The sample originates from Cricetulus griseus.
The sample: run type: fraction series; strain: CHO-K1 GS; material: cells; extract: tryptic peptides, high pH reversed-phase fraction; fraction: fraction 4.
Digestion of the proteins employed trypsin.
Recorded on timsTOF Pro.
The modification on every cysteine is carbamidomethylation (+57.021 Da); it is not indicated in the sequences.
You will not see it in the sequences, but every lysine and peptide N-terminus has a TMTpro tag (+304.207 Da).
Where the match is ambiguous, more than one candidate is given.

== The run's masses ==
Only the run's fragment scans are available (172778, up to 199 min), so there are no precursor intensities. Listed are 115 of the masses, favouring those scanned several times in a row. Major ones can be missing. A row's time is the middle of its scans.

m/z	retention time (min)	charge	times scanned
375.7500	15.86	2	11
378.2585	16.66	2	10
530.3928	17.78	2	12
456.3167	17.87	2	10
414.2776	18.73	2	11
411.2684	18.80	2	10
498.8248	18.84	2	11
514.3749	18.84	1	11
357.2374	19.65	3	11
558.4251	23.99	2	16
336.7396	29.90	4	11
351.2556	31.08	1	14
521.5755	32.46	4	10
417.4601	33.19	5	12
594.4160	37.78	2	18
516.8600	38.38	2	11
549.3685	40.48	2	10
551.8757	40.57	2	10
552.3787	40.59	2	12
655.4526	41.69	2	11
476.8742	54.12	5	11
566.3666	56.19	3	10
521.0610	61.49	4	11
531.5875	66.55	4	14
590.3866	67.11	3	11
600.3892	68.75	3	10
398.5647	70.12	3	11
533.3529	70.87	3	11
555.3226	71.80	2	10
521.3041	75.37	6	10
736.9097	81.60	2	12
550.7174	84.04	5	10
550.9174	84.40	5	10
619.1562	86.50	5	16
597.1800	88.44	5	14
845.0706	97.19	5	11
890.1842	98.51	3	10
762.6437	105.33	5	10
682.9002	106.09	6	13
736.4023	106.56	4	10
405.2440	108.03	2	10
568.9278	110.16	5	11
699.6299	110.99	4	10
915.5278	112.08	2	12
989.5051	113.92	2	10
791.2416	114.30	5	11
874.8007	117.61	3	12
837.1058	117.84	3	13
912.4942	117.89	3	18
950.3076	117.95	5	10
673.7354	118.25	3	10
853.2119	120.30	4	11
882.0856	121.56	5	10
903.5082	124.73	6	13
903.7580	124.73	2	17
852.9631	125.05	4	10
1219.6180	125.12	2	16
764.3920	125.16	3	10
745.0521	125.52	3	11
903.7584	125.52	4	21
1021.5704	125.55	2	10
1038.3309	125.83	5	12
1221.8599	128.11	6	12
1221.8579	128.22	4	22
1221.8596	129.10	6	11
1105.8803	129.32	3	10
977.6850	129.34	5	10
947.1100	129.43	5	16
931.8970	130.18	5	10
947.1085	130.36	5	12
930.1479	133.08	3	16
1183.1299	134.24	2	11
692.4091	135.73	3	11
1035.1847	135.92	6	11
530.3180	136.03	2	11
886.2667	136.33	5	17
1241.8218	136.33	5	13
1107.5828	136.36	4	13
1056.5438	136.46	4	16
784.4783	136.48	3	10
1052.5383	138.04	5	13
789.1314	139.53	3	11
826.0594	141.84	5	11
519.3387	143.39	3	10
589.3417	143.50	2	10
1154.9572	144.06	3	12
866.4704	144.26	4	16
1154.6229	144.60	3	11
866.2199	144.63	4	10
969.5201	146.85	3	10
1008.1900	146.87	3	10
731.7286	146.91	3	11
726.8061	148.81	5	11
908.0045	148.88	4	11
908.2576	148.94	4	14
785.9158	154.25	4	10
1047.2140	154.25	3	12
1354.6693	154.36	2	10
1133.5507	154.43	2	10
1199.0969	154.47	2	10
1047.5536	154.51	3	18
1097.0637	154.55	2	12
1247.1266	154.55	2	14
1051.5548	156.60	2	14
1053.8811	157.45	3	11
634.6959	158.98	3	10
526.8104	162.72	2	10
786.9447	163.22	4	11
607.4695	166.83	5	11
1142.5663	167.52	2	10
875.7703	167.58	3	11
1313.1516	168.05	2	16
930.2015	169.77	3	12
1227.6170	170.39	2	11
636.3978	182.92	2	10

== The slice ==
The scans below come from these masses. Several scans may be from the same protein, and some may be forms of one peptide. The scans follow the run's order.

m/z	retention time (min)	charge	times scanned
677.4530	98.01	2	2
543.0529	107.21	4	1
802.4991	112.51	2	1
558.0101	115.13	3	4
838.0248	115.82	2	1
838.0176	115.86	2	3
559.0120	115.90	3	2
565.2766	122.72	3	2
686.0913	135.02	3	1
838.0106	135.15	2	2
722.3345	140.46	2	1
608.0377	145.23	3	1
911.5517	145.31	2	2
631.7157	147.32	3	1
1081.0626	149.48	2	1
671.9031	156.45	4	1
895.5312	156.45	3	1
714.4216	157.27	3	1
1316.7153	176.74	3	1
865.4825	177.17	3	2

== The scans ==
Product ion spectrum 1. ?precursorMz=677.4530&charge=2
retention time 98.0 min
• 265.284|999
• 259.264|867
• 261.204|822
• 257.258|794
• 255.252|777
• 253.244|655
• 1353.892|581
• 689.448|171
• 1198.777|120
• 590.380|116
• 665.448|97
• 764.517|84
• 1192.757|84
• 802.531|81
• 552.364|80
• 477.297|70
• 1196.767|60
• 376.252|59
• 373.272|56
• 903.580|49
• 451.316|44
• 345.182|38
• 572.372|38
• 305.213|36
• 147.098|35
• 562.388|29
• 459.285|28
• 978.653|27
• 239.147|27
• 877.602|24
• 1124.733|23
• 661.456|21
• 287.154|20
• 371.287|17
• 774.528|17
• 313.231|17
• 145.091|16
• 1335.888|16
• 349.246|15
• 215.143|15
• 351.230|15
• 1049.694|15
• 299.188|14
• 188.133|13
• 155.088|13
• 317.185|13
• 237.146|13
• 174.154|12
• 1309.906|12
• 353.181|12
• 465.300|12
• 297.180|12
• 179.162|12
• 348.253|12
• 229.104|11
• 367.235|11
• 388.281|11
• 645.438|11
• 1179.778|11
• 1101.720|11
Marked peaks:
451.32,y1 +K
552.36,y2 +T
665.45,y3 +L
764.52,y4 +V
877.60,y5 +I
978.65,y6 +T
376.25,b1 +A
477.30,b2 +T
590.38,b3 +I
689.45,b4 +V
802.53,b5 +L
903.58,b6 +T
459.29,b2-H2O
572.37,b3-H2O
348.25,a1
562.39,a3
661.46,a4
1353.89,precursor
305.21,cleaved tag
First choice: ATIVLTK
Confidence: 0.90
Could also be: none found
From: Microsomal glutathione S-transferase 1 (H671_8g19410, A0A061HWY0)

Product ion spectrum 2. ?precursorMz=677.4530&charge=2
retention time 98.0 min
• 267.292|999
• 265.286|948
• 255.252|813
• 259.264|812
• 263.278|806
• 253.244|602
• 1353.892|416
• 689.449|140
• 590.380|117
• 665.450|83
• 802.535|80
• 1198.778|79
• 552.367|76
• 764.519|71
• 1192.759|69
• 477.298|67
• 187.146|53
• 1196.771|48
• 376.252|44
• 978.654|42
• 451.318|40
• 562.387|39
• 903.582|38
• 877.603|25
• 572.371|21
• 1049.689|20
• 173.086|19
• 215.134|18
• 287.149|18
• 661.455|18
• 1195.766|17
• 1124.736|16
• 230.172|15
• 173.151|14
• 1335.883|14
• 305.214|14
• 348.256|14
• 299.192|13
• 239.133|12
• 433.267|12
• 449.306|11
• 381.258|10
Same precursor as scan 1 and at about the same time. Shared peaks include scan 1's b5, b6, y1, y2, y3, y4, y5 and y6.
Marked peaks:
451.32,y1 +K
552.37,y2 +T
665.45,y3 +L
764.52,y4 +V
877.60,y5 +I
978.65,y6 +T
376.25,b1 +A
477.30,b2 +T
590.38,b3 +I
689.45,b4 +V
802.54,b5 +L
903.58,b6 +T
572.37,b3-H2O
348.26,a1
449.31,a2
562.39,a3
661.46,a4
1353.89,precursor
305.21,cleaved tag
First choice: ATIVLTK
Confidence: 0.90
Could also be: none found
From: Microsomal glutathione S-transferase 1 (H671_8g19410, A0A061HWY0)

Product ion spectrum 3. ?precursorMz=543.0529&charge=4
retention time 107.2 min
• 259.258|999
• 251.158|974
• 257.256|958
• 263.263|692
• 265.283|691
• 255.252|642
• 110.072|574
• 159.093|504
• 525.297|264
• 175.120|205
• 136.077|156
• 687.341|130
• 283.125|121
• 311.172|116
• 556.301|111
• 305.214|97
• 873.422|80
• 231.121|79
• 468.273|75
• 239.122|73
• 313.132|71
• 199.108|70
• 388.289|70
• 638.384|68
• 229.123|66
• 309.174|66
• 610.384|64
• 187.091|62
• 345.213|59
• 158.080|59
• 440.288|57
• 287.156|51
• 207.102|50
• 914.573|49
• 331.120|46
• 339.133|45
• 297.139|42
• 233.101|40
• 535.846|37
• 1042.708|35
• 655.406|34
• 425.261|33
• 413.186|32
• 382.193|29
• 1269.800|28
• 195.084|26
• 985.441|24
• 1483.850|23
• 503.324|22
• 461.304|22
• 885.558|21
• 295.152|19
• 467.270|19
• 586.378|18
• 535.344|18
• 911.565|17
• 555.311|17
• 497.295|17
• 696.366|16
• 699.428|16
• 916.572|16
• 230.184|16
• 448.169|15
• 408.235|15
Marked peaks:
175.12,y1 +R
425.26,y3 +IH
556.30,y4 +M
687.34,y5 +M
873.42,y6 +W
468.27,b1 +Y
525.30,b2 +G
638.38,b3 +I
535.85,b4²⁺ +K
295.15,y2-NH3
408.24,y3-NH3
985.44,y7-NH3
440.29,a1
610.38,a3
382.19,int. MIH
110.07,imm H
136.08,imm Y
159.09,imm W
305.21,cleaved tag
First choice: YGIKPEWMMIHR
Confidence: 0.99
Could also be: none found
From: Chromodomain-helicase-DNA-binding protein 4 (Chd4, A0A9J7GE95)

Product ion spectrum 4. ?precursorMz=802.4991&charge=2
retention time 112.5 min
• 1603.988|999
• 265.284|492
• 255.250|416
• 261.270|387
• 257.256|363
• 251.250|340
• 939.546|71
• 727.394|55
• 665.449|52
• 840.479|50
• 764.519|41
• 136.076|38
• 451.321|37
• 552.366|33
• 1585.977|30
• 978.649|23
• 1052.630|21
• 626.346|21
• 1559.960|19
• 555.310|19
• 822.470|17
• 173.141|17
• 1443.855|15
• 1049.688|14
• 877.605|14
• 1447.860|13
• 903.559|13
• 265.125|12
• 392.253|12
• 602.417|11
Against scan 1, this peptide measures about 250.09 Da heavier. The peaks in common include that scan's y1, y2, y3, y4, y5 and y6. Moved by the same mass: that scan's b1 to 626.35 (b3 here), b2 to 727.39 (b4 here), b3 to 840.48 (b5 here), b4 to 939.55 (b6 here), b5 to 1052.63 (b7 here).
Marked peaks:
451.32,y1 +K
552.37,y2 +T
665.45,y3 +L
764.52,y4 +V
877.61,y5 +I
978.65,y6 +T
1049.69,y7 +A
555.31,b2 +SY
626.35,b3 +A
727.39,b4 +T
840.48,b5 +I
939.55,b6 +V
1052.63,b7 +L
822.47,b5-H2O
1603.99,precursor
136.08,imm Y
First choice: SYATIVLTK
Confidence: 0.90
Could also be: none found
From: Microsomal glutathione S-transferase 1 (H671_8g19410, A0A061HWY0)

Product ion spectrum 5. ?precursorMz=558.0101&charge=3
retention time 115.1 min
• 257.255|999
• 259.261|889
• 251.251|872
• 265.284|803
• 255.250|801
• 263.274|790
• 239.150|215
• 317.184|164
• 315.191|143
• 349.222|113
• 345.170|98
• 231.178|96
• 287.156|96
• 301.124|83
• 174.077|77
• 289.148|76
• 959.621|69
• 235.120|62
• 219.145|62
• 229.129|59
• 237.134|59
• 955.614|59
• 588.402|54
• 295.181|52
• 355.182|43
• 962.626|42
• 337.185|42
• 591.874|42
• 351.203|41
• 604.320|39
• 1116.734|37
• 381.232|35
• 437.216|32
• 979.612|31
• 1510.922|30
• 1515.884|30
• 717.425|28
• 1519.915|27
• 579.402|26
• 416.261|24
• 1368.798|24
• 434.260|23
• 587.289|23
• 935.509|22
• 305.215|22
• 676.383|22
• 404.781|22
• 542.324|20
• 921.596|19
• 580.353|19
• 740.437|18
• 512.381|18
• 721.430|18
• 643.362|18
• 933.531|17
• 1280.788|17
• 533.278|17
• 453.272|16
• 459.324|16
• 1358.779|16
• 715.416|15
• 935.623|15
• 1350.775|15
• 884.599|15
Marked peaks:
604.32,y5
935.51,y8 +AFL
404.78,b2²⁺ +KA
955.61,b3 +F
591.87,b5²⁺ +LN
587.29,y5-NH3
305.22,cleaved tag
First choice: KAFLNAIMR
Confidence: 0.60
Could also be: none found
From: Chromodomain-helicase-DNA-binding protein 4 (Chd4, A0A9J7GE95), if the peptide is right

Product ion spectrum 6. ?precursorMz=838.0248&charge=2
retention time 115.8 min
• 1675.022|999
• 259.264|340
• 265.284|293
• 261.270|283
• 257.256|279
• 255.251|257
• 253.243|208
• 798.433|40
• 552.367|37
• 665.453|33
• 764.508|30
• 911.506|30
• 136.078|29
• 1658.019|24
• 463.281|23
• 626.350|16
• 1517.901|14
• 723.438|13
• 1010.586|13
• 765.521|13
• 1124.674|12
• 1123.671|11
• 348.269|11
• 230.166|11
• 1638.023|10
Compared with scan 4, this peptide measures about 71.05 Da heavier. Recurring here: that scan's y2, y3 and y4. Shifted by that mass: that scan's b2 to 626.35 (b3 here), b4 to 798.43 (b5 here), b6 to 1010.59 (b7 here), b7 to 1123.67 (b8 here).
Marked peaks:
552.37,y2 +TK
665.45,y3 +L
764.51,y4 +V
463.28,b2 +AS
626.35,b3 +Y
798.43,b5 +AT
911.51,b6 +I
1010.59,b7 +V
1123.67,b8 +L
1675.02,precursor
136.08,imm Y
1124.67,b8 13C
First choice: ASYATIVLTK
Confidence: 0.90
Could also be: none found
From: Microsomal glutathione S-transferase 1 (H671_8g19410, A0A061HWY0)

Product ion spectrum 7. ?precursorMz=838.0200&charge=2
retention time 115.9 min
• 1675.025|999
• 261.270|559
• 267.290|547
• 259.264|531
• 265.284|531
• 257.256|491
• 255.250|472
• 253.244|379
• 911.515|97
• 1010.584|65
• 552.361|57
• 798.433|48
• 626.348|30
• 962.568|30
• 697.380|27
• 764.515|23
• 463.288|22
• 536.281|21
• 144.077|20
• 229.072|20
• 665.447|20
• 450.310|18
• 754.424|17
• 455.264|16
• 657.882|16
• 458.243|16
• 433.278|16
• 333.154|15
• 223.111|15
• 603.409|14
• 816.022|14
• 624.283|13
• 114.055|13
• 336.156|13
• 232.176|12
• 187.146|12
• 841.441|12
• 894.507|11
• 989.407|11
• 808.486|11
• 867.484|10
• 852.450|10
Same precursor as scan 6 and at about the same time. The peaks in common include that scan's b2, b3, b5, b6, b7, y2, y3 and y4.
Marked peaks:
552.36,y2 +TK
665.45,y3 +L
764.52,y4 +V
463.29,b2 +AS
626.35,b3 +Y
697.38,b4 +A
798.43,b5 +T
911.52,b6 +I
1010.58,b7 +V
1675.03,precursor
First choice: ASYATIVLTK
Confidence: 0.90
Could also be: none found
From: Microsomal glutathione S-transferase 1 (H671_8g19410, A0A061HWY0)

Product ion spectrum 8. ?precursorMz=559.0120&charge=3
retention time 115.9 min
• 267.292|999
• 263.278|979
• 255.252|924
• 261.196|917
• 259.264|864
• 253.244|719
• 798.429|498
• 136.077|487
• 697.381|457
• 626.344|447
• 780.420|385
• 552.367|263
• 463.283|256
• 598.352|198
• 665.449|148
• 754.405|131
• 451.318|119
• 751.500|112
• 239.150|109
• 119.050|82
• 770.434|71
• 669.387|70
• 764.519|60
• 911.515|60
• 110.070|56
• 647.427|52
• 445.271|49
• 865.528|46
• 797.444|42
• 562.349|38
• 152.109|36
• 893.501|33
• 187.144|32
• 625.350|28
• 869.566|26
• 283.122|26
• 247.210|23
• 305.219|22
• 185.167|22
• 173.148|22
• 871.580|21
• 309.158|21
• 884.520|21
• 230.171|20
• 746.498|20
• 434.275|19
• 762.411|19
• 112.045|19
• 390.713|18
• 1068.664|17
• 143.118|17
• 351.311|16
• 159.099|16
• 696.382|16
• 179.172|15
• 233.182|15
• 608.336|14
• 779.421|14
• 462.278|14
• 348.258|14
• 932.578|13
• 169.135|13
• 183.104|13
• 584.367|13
The same neutral mass as scan 7, in a different charge state and at about the same time. Shared peaks include that scan's b2, b3, b4, b5, b6, y2, y3 and y4.
Marked peaks:
451.32,y1 +K
552.37,y2 +T
665.45,y3 +L
764.52,y4 +V
463.28,b2 +AS
626.34,b3 +Y
697.38,b4 +A
798.43,b5 +T
911.52,b6 +I
445.27,b2-H2O
608.34,b3-H2O
780.42,b5-H2O
893.50,b6-H2O
348.26,a1
598.35,a3
669.39,a4
770.43,a5
136.08,imm Y
First choice: ASYATIVLTK
Confidence: 0.99
Could also be: none found
From: Microsomal glutathione S-transferase 1 (H671_8g19410, A0A061HWY0)

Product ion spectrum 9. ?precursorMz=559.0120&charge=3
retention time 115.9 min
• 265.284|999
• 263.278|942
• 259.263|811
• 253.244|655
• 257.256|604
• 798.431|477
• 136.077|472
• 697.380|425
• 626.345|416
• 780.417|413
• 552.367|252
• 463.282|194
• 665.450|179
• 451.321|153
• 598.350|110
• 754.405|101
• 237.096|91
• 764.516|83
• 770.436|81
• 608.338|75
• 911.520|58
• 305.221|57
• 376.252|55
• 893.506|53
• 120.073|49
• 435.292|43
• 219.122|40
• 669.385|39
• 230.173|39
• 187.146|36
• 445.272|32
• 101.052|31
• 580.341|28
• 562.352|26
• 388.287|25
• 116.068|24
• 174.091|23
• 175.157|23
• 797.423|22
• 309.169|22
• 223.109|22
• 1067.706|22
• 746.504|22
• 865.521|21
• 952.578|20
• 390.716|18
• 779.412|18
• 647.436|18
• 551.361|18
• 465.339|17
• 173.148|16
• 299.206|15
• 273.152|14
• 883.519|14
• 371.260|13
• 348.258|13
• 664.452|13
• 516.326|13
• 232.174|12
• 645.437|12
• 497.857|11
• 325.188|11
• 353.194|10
The same precursor as scan 8 and at about the same time. Recurring here: that scan's b3, b4, b5, b6, y1, y2, y3 and y4.
Marked peaks:
451.32,y1 +K
552.37,y2 +T
665.45,y3 +L
764.52,y4 +V
376.25,b1 +A
463.28,b2 +S
626.35,b3 +Y
697.38,b4 +A
798.43,b5 +T
911.52,b6 +I
647.44,y3-H2O
746.50,y4-H2O
445.27,b2-H2O
608.34,b3-H2O
780.42,b5-H2O
893.51,b6-H2O
348.26,a1
435.29,a2
598.35,a3
669.39,a4
770.44,a5
883.52,a6
136.08,imm Y
First choice: ASYATIVLTK
Confidence: 0.99
Could also be: none found
From: Microsomal glutathione S-transferase 1 (H671_8g19410, A0A061HWY0)

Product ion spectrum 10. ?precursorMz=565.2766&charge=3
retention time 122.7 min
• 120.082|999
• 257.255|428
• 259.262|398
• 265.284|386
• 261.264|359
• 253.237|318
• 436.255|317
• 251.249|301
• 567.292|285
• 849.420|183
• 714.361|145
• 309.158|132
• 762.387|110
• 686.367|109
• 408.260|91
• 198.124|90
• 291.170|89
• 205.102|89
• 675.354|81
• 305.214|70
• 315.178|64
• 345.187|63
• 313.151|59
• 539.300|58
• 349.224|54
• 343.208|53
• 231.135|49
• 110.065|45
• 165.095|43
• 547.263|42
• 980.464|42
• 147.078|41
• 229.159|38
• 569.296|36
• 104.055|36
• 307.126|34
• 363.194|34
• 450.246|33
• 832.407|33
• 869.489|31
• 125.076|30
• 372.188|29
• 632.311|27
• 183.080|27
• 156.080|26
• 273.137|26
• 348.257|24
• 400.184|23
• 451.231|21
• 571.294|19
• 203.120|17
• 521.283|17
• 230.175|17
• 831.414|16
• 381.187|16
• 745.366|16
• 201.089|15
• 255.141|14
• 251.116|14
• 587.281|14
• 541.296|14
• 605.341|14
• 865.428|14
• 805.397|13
Marked peaks:
450.25,y3 +FQR
521.28,y4 +A
675.35,y6 +AT(-18.01)
762.39,y7 +S
849.42,y8 +S
980.46,y9 +M
436.26,b1 +M
567.29,b2 +M
714.36,b3 +F
745.37,y7-NH3
831.41,y8-H2O
408.26,a1
539.30,a2
686.37,a3
313.15,int. SAT(-18.01)A
104.06,imm M
120.08,imm F
305.21,cleaved tag
First choice: MMFMSSAT(-18.01)AFQR
Confidence: 0.80
Could also be: MMFMSS(-18.01)ATAFQR (confidence 0.10)
Positional isomers that this scan does not fully resolve.
From: Microsomal glutathione S-transferase 1 (H671_8g19410, A0A061HWY0)

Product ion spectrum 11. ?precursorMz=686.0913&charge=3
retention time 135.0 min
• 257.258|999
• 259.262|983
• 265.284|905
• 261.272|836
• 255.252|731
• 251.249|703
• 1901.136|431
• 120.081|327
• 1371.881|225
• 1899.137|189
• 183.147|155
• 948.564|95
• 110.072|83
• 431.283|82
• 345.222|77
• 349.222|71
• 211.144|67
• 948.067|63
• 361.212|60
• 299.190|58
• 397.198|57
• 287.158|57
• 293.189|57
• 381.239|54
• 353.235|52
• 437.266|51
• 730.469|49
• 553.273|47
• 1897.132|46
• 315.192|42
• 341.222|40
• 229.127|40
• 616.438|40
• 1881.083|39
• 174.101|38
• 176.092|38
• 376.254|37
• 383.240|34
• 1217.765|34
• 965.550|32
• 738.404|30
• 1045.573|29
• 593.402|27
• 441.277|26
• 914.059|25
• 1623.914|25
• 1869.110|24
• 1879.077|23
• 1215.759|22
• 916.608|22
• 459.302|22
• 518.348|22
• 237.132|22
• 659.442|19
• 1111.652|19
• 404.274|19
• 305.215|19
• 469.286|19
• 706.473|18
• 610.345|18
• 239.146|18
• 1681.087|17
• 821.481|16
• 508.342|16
Marked peaks:
706.47,y4
916.61,y6 +PL
376.25,b1 +A
610.35,b3 +FS
738.40,b4 +Q
345.22,y4-NH3²⁺
120.08,imm F
First choice: AFSQFVRPLIAAK
Confidence: 0.90
Could also be: none found
From: Chromodomain-helicase-DNA-binding protein 4 (Chd4, A0A9J7GE95)

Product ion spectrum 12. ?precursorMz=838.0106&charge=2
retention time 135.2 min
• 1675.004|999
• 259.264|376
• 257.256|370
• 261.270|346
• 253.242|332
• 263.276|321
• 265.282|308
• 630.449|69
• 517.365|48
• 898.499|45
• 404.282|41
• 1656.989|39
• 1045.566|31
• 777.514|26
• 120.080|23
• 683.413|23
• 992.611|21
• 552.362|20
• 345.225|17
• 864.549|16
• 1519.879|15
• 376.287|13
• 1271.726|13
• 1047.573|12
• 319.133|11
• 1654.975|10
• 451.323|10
Marked peaks:
451.32,y1 +K
552.36,y2 +T
683.41,y3 +M
898.50,y5 +SQ
1045.57,y6 +F
1271.73,y8 +LI
404.28,b1 +V
517.37,b2 +L
630.45,b3 +I
777.51,b4 +F
864.55,b5 +S
992.61,b6 +Q
376.29,a1
1675.00,precursor
120.08,imm F
First choice: VLIFSQMTK
Confidence: 0.90
Could also be: none found
From: Chromodomain-helicase-DNA-binding protein 4 (Chd4, A0A9J7GE95)

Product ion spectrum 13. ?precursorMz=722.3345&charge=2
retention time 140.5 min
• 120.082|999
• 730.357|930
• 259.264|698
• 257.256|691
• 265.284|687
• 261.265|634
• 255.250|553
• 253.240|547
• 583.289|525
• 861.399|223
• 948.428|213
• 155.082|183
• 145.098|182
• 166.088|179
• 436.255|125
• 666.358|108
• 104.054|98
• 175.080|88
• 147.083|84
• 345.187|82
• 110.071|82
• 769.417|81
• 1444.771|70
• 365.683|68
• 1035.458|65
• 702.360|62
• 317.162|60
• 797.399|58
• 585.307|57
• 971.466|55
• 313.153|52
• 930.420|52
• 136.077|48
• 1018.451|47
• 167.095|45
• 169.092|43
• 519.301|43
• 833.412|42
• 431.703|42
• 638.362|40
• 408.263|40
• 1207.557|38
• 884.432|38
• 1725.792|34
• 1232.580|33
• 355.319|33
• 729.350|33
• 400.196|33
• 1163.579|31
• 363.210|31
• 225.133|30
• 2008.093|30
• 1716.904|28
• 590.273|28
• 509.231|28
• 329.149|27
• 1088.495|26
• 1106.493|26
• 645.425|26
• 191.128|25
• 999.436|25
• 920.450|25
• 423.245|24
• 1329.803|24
Marked peaks:
166.09,y1 +F
436.26,b1 +M
583.29,b2 +M(+15.99)
730.36,b3 +F
861.40,b4 +M
948.43,b5 +S
1035.46,b6 +S
1106.49,b7 +A
1207.56,b8 +T
666.36,b3-CH4SO
797.40,b4-CH4SO
884.43,b5-CH4SO
930.42,b5-H2O
971.47,b6-CH4SO
1088.50,b7-H2O
408.26,a1
702.36,a3
104.05,imm M
120.08,imm F
First choice: MM(+15.99)FMSSATAF
Confidence: 0.98
Could also be: none found
From: Microsomal glutathione S-transferase 1 (H671_8g19410, A0A061HWY0)

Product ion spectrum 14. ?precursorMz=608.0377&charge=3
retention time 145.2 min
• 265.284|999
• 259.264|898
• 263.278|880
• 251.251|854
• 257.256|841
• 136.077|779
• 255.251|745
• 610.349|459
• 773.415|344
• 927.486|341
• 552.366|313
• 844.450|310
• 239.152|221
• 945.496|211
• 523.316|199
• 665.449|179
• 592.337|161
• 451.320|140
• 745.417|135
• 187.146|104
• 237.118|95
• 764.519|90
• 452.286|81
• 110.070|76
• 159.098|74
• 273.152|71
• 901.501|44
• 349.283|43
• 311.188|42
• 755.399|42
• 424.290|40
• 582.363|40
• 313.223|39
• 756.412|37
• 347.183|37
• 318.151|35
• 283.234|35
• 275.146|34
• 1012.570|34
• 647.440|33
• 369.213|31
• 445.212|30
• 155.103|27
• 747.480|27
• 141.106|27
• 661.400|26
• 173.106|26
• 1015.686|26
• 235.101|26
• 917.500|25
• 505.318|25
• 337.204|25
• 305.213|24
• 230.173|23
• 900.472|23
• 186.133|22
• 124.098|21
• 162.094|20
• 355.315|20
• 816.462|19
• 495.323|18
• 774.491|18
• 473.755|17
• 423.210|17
Relative to scan 6, this peptide measures about 147.06 Da heavier. The peaks in common include that scan's y2, y3 and y4. Moved by the same mass: that scan's b2 to 610.35 (b3 here), b3 to 773.42 (b4 here), b5 to 945.50 (b6 here).
Marked peaks:
451.32,y1 +K
552.37,y2 +T
665.45,y3 +L
764.52,y4 +V
452.29,b1 +F
523.32,b2 +A
610.35,b3 +S
773.42,b4 +Y
844.45,b5 +A
945.50,b6 +T
647.44,y3-H2O
592.34,b3-H2O
755.40,b4-H2O
927.49,b6-H2O
424.29,a1
495.32,a2
582.36,a3
745.42,a4
917.50,a6
136.08,imm Y
305.21,cleaved tag
First choice: FASYATIVLTK
Confidence: 0.99
Could also be: none found
From: Microsomal glutathione S-transferase 1 (H671_8g19410, A0A061HWY0)

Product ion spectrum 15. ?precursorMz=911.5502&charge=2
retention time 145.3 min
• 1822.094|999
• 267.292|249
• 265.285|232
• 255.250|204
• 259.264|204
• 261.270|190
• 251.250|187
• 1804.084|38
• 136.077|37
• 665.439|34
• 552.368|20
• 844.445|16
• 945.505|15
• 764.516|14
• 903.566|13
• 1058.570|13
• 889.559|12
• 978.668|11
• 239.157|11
The same neutral mass as scan 14, in a different charge state and at about the same time. Shared peaks include scan 14's b5, b6, y2, y3 and y4.
Marked peaks:
552.37,y2 +TK
665.44,y3 +L
764.52,y4 +V
978.67,y6 +TI
844.45,b5
945.51,b6 +T
1058.57,b7 +I
1822.09,precursor
136.08,imm Y
First choice: FASYATIVLTK
Confidence: 0.90
Could also be: none found
From: Microsomal glutathione S-transferase 1 (H671_8g19410, A0A061HWY0)

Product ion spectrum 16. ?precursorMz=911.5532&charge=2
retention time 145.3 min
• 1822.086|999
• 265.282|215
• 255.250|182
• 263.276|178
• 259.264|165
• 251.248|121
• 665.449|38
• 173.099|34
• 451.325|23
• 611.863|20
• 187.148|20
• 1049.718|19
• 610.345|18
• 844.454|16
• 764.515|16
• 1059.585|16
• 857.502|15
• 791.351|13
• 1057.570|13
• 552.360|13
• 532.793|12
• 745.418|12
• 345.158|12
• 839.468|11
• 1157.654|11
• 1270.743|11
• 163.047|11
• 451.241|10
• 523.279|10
The same neutral mass as scan 14, in a different charge state and at about the same time. The peaks in common include that scan's b3, b5, y1, y2, y3 and y4.
Marked peaks:
451.33,y1 +K
552.36,y2 +T
665.45,y3 +L
764.52,y4 +V
610.35,b3 +FAS
844.45,b5 +YA
1157.65,b8 +TIV
1270.74,b9 +L
1822.09,precursor
First choice: FASYATIVLTK
Confidence: 0.90
Could also be: none found
From: Microsomal glutathione S-transferase 1 (H671_8g19410, A0A061HWY0)

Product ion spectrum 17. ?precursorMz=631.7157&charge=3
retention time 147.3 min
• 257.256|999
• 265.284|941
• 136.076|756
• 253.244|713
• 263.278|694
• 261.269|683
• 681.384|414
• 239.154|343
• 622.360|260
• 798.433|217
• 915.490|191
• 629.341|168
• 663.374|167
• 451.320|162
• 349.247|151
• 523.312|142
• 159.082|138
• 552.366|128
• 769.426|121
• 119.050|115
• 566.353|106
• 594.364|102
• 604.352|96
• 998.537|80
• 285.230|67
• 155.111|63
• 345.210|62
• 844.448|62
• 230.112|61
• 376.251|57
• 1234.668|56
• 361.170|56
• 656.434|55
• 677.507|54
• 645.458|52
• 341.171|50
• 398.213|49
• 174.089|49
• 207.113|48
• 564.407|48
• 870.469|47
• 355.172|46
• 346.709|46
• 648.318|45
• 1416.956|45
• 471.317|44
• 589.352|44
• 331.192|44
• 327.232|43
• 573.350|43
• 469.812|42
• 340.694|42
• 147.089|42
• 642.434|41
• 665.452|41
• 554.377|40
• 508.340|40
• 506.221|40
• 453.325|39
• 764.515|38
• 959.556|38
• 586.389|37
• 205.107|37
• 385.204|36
Against scan 16, this peptide measures about 71.03 Da heavier. Recurring here: that scan's y1, y2, y3 and y4. Shifted by that mass: that scan's b3 to 681.38 (b4 here), b5 to 915.49 (b6 here).
Marked peaks:
451.32,y1 +K
552.37,y2 +T
665.45,y3 +L
764.52,y4 +V
376.25,b1 +A
523.31,b2 +F
594.36,b3 +A
681.38,b4 +S
844.45,b5 +Y
915.49,b6 +A
663.37,b4-H2O
998.54,b7-H2O
566.35,a3
136.08,imm Y
First choice: AFASYATIVLTK
Confidence: 0.99
Could also be: none found
From: Microsomal glutathione S-transferase 1 (H671_8g19410, A0A061HWY0)

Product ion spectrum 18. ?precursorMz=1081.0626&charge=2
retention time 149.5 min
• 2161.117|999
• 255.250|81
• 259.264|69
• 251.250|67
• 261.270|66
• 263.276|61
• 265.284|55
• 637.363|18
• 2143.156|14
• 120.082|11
Marked peaks:
637.36,b3 +FNA
2161.12,precursor
120.08,imm F
First choice: FNAPGAQQFCFLLSTR
Confidence: 0.60
Could also be: none found
From: Chromodomain-helicase-DNA-binding protein 4 (Chd4, A0A9J7GE95), if the peptide is right

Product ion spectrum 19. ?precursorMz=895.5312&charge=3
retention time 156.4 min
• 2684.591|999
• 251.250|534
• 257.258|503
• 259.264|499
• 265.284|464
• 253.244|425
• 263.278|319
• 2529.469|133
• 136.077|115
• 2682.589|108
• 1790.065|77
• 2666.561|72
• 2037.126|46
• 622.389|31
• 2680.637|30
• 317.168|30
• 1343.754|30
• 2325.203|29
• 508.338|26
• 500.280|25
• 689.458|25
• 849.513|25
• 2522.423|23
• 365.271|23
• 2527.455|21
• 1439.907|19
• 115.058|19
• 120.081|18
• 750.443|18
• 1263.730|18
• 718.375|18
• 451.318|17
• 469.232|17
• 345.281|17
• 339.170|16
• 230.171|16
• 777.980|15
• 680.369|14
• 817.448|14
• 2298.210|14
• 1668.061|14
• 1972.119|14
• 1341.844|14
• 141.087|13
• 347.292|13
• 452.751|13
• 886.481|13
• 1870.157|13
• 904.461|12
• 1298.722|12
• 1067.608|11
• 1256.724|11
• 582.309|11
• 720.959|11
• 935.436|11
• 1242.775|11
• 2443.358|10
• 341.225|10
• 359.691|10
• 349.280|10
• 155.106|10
Marked peaks:
451.32,y1 +K
1242.78,y5
1341.84,y6 +V
720.96,y7²⁺ +V
777.98,y8²⁺ +N
718.38,b5
817.45,b6 +V
1343.75,b11
886.48,b7-H2O
2684.59,precursor
First choice: GGGNQVSLLNVVMDLKK
Confidence: 0.90
Could also be: none found
From: Chromodomain-helicase-DNA-binding protein 4 (Chd4, A0A9J7GE95)

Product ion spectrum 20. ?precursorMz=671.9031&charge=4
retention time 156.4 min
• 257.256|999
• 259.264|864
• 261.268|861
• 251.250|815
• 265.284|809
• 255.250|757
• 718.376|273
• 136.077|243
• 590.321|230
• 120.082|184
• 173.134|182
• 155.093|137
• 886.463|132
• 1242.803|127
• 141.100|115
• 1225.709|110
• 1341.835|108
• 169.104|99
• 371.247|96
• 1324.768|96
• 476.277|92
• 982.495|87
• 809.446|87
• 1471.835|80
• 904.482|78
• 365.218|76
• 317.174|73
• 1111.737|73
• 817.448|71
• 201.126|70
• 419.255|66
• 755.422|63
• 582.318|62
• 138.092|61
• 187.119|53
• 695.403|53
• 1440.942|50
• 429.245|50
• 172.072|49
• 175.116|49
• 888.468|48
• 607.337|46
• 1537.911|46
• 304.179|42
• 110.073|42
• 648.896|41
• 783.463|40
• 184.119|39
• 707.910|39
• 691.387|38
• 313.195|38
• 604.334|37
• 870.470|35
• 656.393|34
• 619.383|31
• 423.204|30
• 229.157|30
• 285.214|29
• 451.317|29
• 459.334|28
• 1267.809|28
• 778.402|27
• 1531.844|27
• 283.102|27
Same neutral mass as scan 19, at another charge and at about the same time. The peaks in common include scan 19's b5, b6, y1 and y6.
Marked peaks:
451.32,y1 +K
1111.74,y4 +DLK
371.25,y4³⁺
1341.84,y6 +VM
419.26,b2 +GG
476.28,b3 +G
590.32,b4 +N
718.38,b5 +Q
817.45,b6 +V
904.48,b7 +S
1537.91,y8-NH3
886.46,b7-H2O
First choice: GGGNQVSLLNVVMDLKK
Confidence: 0.90
Could also be: none found
From: Chromodomain-helicase-DNA-binding protein 4 (Chd4, A0A9J7GE95)

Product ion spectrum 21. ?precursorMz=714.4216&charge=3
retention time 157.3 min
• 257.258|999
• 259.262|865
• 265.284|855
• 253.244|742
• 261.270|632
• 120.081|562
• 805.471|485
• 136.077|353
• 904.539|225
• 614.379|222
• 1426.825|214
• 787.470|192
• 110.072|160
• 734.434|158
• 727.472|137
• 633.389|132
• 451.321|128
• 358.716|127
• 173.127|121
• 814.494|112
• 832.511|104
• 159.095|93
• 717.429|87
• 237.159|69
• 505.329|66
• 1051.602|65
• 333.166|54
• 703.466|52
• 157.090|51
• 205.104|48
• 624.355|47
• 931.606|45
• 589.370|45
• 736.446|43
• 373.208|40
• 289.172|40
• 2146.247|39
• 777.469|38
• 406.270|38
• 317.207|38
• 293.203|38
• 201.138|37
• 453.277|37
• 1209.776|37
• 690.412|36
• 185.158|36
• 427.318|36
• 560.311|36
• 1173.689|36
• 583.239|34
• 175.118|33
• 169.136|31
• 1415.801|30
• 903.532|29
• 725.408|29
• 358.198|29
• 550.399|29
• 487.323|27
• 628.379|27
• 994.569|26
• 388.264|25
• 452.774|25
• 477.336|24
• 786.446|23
Marked peaks:
451.32,y1 +K
614.38,y2 +Y
727.47,y3 +L
814.49,y4 +S
406.27,b1 +T
505.33,b2 +V
633.39,b3 +Q
734.43,b4 +T
805.47,b5 +A
904.54,b6 +V
1051.60,b7 +F
487.32,b2-H2O
787.47,b5-H2O
477.34,a2
120.08,imm F
136.08,imm Y
First choice: TVQTAVFLYSLYK
Confidence: 0.99
Could also be: none found
From: Chromodomain-helicase-DNA-binding protein 4 (Chd4, A0A9J7GE95)

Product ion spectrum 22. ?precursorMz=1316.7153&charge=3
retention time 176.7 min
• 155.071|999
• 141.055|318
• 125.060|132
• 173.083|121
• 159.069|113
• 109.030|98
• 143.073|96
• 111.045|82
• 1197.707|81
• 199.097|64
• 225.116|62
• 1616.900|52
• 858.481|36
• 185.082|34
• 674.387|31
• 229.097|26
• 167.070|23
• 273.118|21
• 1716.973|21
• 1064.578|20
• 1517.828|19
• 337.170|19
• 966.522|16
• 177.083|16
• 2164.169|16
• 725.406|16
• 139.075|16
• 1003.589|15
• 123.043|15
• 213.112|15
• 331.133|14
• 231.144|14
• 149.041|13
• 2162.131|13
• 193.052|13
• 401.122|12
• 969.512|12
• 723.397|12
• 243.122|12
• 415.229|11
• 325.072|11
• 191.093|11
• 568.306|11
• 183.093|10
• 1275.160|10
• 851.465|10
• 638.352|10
Marked peaks:
1003.59,y9
1197.71,y11 +PP
1517.83,b16
1616.90,b17 +V
First choice: GSSGASVAAAAAAAVAVVESM(+15.99)VTATEVAPPPPPVEVPIR at M+1
Confidence: 0.60
Could also be: none found
From: Chromodomain-helicase-DNA-binding protein 4 (Chd4, A0A9J7GE95), if the peptide is right

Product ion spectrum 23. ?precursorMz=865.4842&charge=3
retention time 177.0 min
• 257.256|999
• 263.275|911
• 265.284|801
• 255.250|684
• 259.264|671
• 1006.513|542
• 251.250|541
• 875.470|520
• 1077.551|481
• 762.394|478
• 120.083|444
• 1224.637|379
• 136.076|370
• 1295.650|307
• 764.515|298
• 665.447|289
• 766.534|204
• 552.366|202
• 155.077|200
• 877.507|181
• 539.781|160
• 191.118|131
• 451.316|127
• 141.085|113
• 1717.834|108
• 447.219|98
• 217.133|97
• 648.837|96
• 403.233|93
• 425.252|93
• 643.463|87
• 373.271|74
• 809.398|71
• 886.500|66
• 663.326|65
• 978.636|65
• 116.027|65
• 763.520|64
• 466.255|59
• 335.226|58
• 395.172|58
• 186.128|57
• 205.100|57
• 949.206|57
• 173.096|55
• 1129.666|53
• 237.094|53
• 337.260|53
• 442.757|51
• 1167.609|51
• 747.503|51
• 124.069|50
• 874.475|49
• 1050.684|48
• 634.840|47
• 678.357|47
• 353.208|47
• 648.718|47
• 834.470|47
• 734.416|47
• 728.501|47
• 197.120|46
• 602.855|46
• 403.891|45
Compared with scan 17, the neutral mass is about 701.31 Da heavier. Shared peaks include that scan's y1, y2, y3 and y4. Shifted by that mass: that scan's b1 to 1077.55 (b7 here), b2 to 1224.64 (b8 here), b3 to 1295.65 (b9 here).
Marked peaks:
451.32,y1 +K
552.37,y2 +T
665.45,y3 +L
764.52,y4 +V
978.64,y6 +TI
663.33,b3 +DNE
762.39,b4 +V
875.47,b5 +L
1006.51,b6 +M
1077.55,b7 +A
1224.64,b8 +F
1295.65,b9 +A
1717.83,b13
747.50,y4-NH3
120.08,imm F
136.08,imm Y
First choice: DNEVLMAFASYATIVLTK
Confidence: 0.99
Could also be: none found
From: Microsomal glutathione S-transferase 1 (H671_8g19410, A0A061HWY0)

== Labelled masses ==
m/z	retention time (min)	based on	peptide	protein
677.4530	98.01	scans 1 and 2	ATIVLTK	Microsomal glutathione S-transferase 1 (A0A061HWY0)
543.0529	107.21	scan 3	YGIKPEWMMIHR	Chd4
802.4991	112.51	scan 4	SYATIVLTK	Microsomal glutathione S-transferase 1 (A0A061HWY0)
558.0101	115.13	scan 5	KAFLNAIMR (uncertain)	Chd4, if the peptide is right
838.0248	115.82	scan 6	ASYATIVLTK	Microsomal glutathione S-transferase 1 (A0A061HWY0)
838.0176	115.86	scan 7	ASYATIVLTK	Microsomal glutathione S-transferase 1 (A0A061HWY0)
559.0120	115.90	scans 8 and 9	ASYATIVLTK	Microsomal glutathione S-transferase 1 (A0A061HWY0)
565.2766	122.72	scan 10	MMFMSSAT(-18.01)AFQR (site uncertain)	Microsomal glutathione S-transferase 1 (A0A061HWY0)
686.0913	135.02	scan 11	AFSQFVRPLIAAK	Chd4
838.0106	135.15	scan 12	VLIFSQMTK	Chd4
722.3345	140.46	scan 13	MM(+15.99)FMSSATAF	Microsomal glutathione S-transferase 1 (A0A061HWY0)
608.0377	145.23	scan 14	FASYATIVLTK	Microsomal glutathione S-transferase 1 (A0A061HWY0)
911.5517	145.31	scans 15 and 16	FASYATIVLTK	Microsomal glutathione S-transferase 1 (A0A061HWY0)
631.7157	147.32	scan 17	AFASYATIVLTK	Microsomal glutathione S-transferase 1 (A0A061HWY0)
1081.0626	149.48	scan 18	FNAPGAQQFCFLLSTR (uncertain)	Chd4, if the peptide is right
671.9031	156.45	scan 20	GGGNQVSLLNVVMDLKK	Chd4
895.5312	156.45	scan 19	GGGNQVSLLNVVMDLKK	Chd4
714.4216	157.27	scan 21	TVQTAVFLYSLYK	Chd4
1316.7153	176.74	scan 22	GSSGASVAAAAAAAVAVVESM(+15.99)VTATEVAPPPPPVEVPIR at M+1 (uncertain)	Chd4, if the peptide is right
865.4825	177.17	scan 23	DNEVLMAFASYATIVLTK	Microsomal glutathione S-transferase 1 (A0A061HWY0)

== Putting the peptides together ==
- Scans 1, 2, 4, 6, 7, 8, 9, 10, 13, 14, 15, 16, 17 and 23: 8 peptides of Microsomal glutathione S-transferase 1 (H671_8g19410, A0A061HWY0). These scans cover residues 100-129 of its 246 residues.
- Scans 3, 11, 12, 19, 20 and 21: 5 peptides of Chromodomain-helicase-DNA-binding protein 4 (Chd4, A0A9J7GE95). These scans cover residues 180-192, 615-626, 758-770, 1001-1017 and 1069-1077 of its 1954 residues. Scans 5, 18 and 22 may belong here too.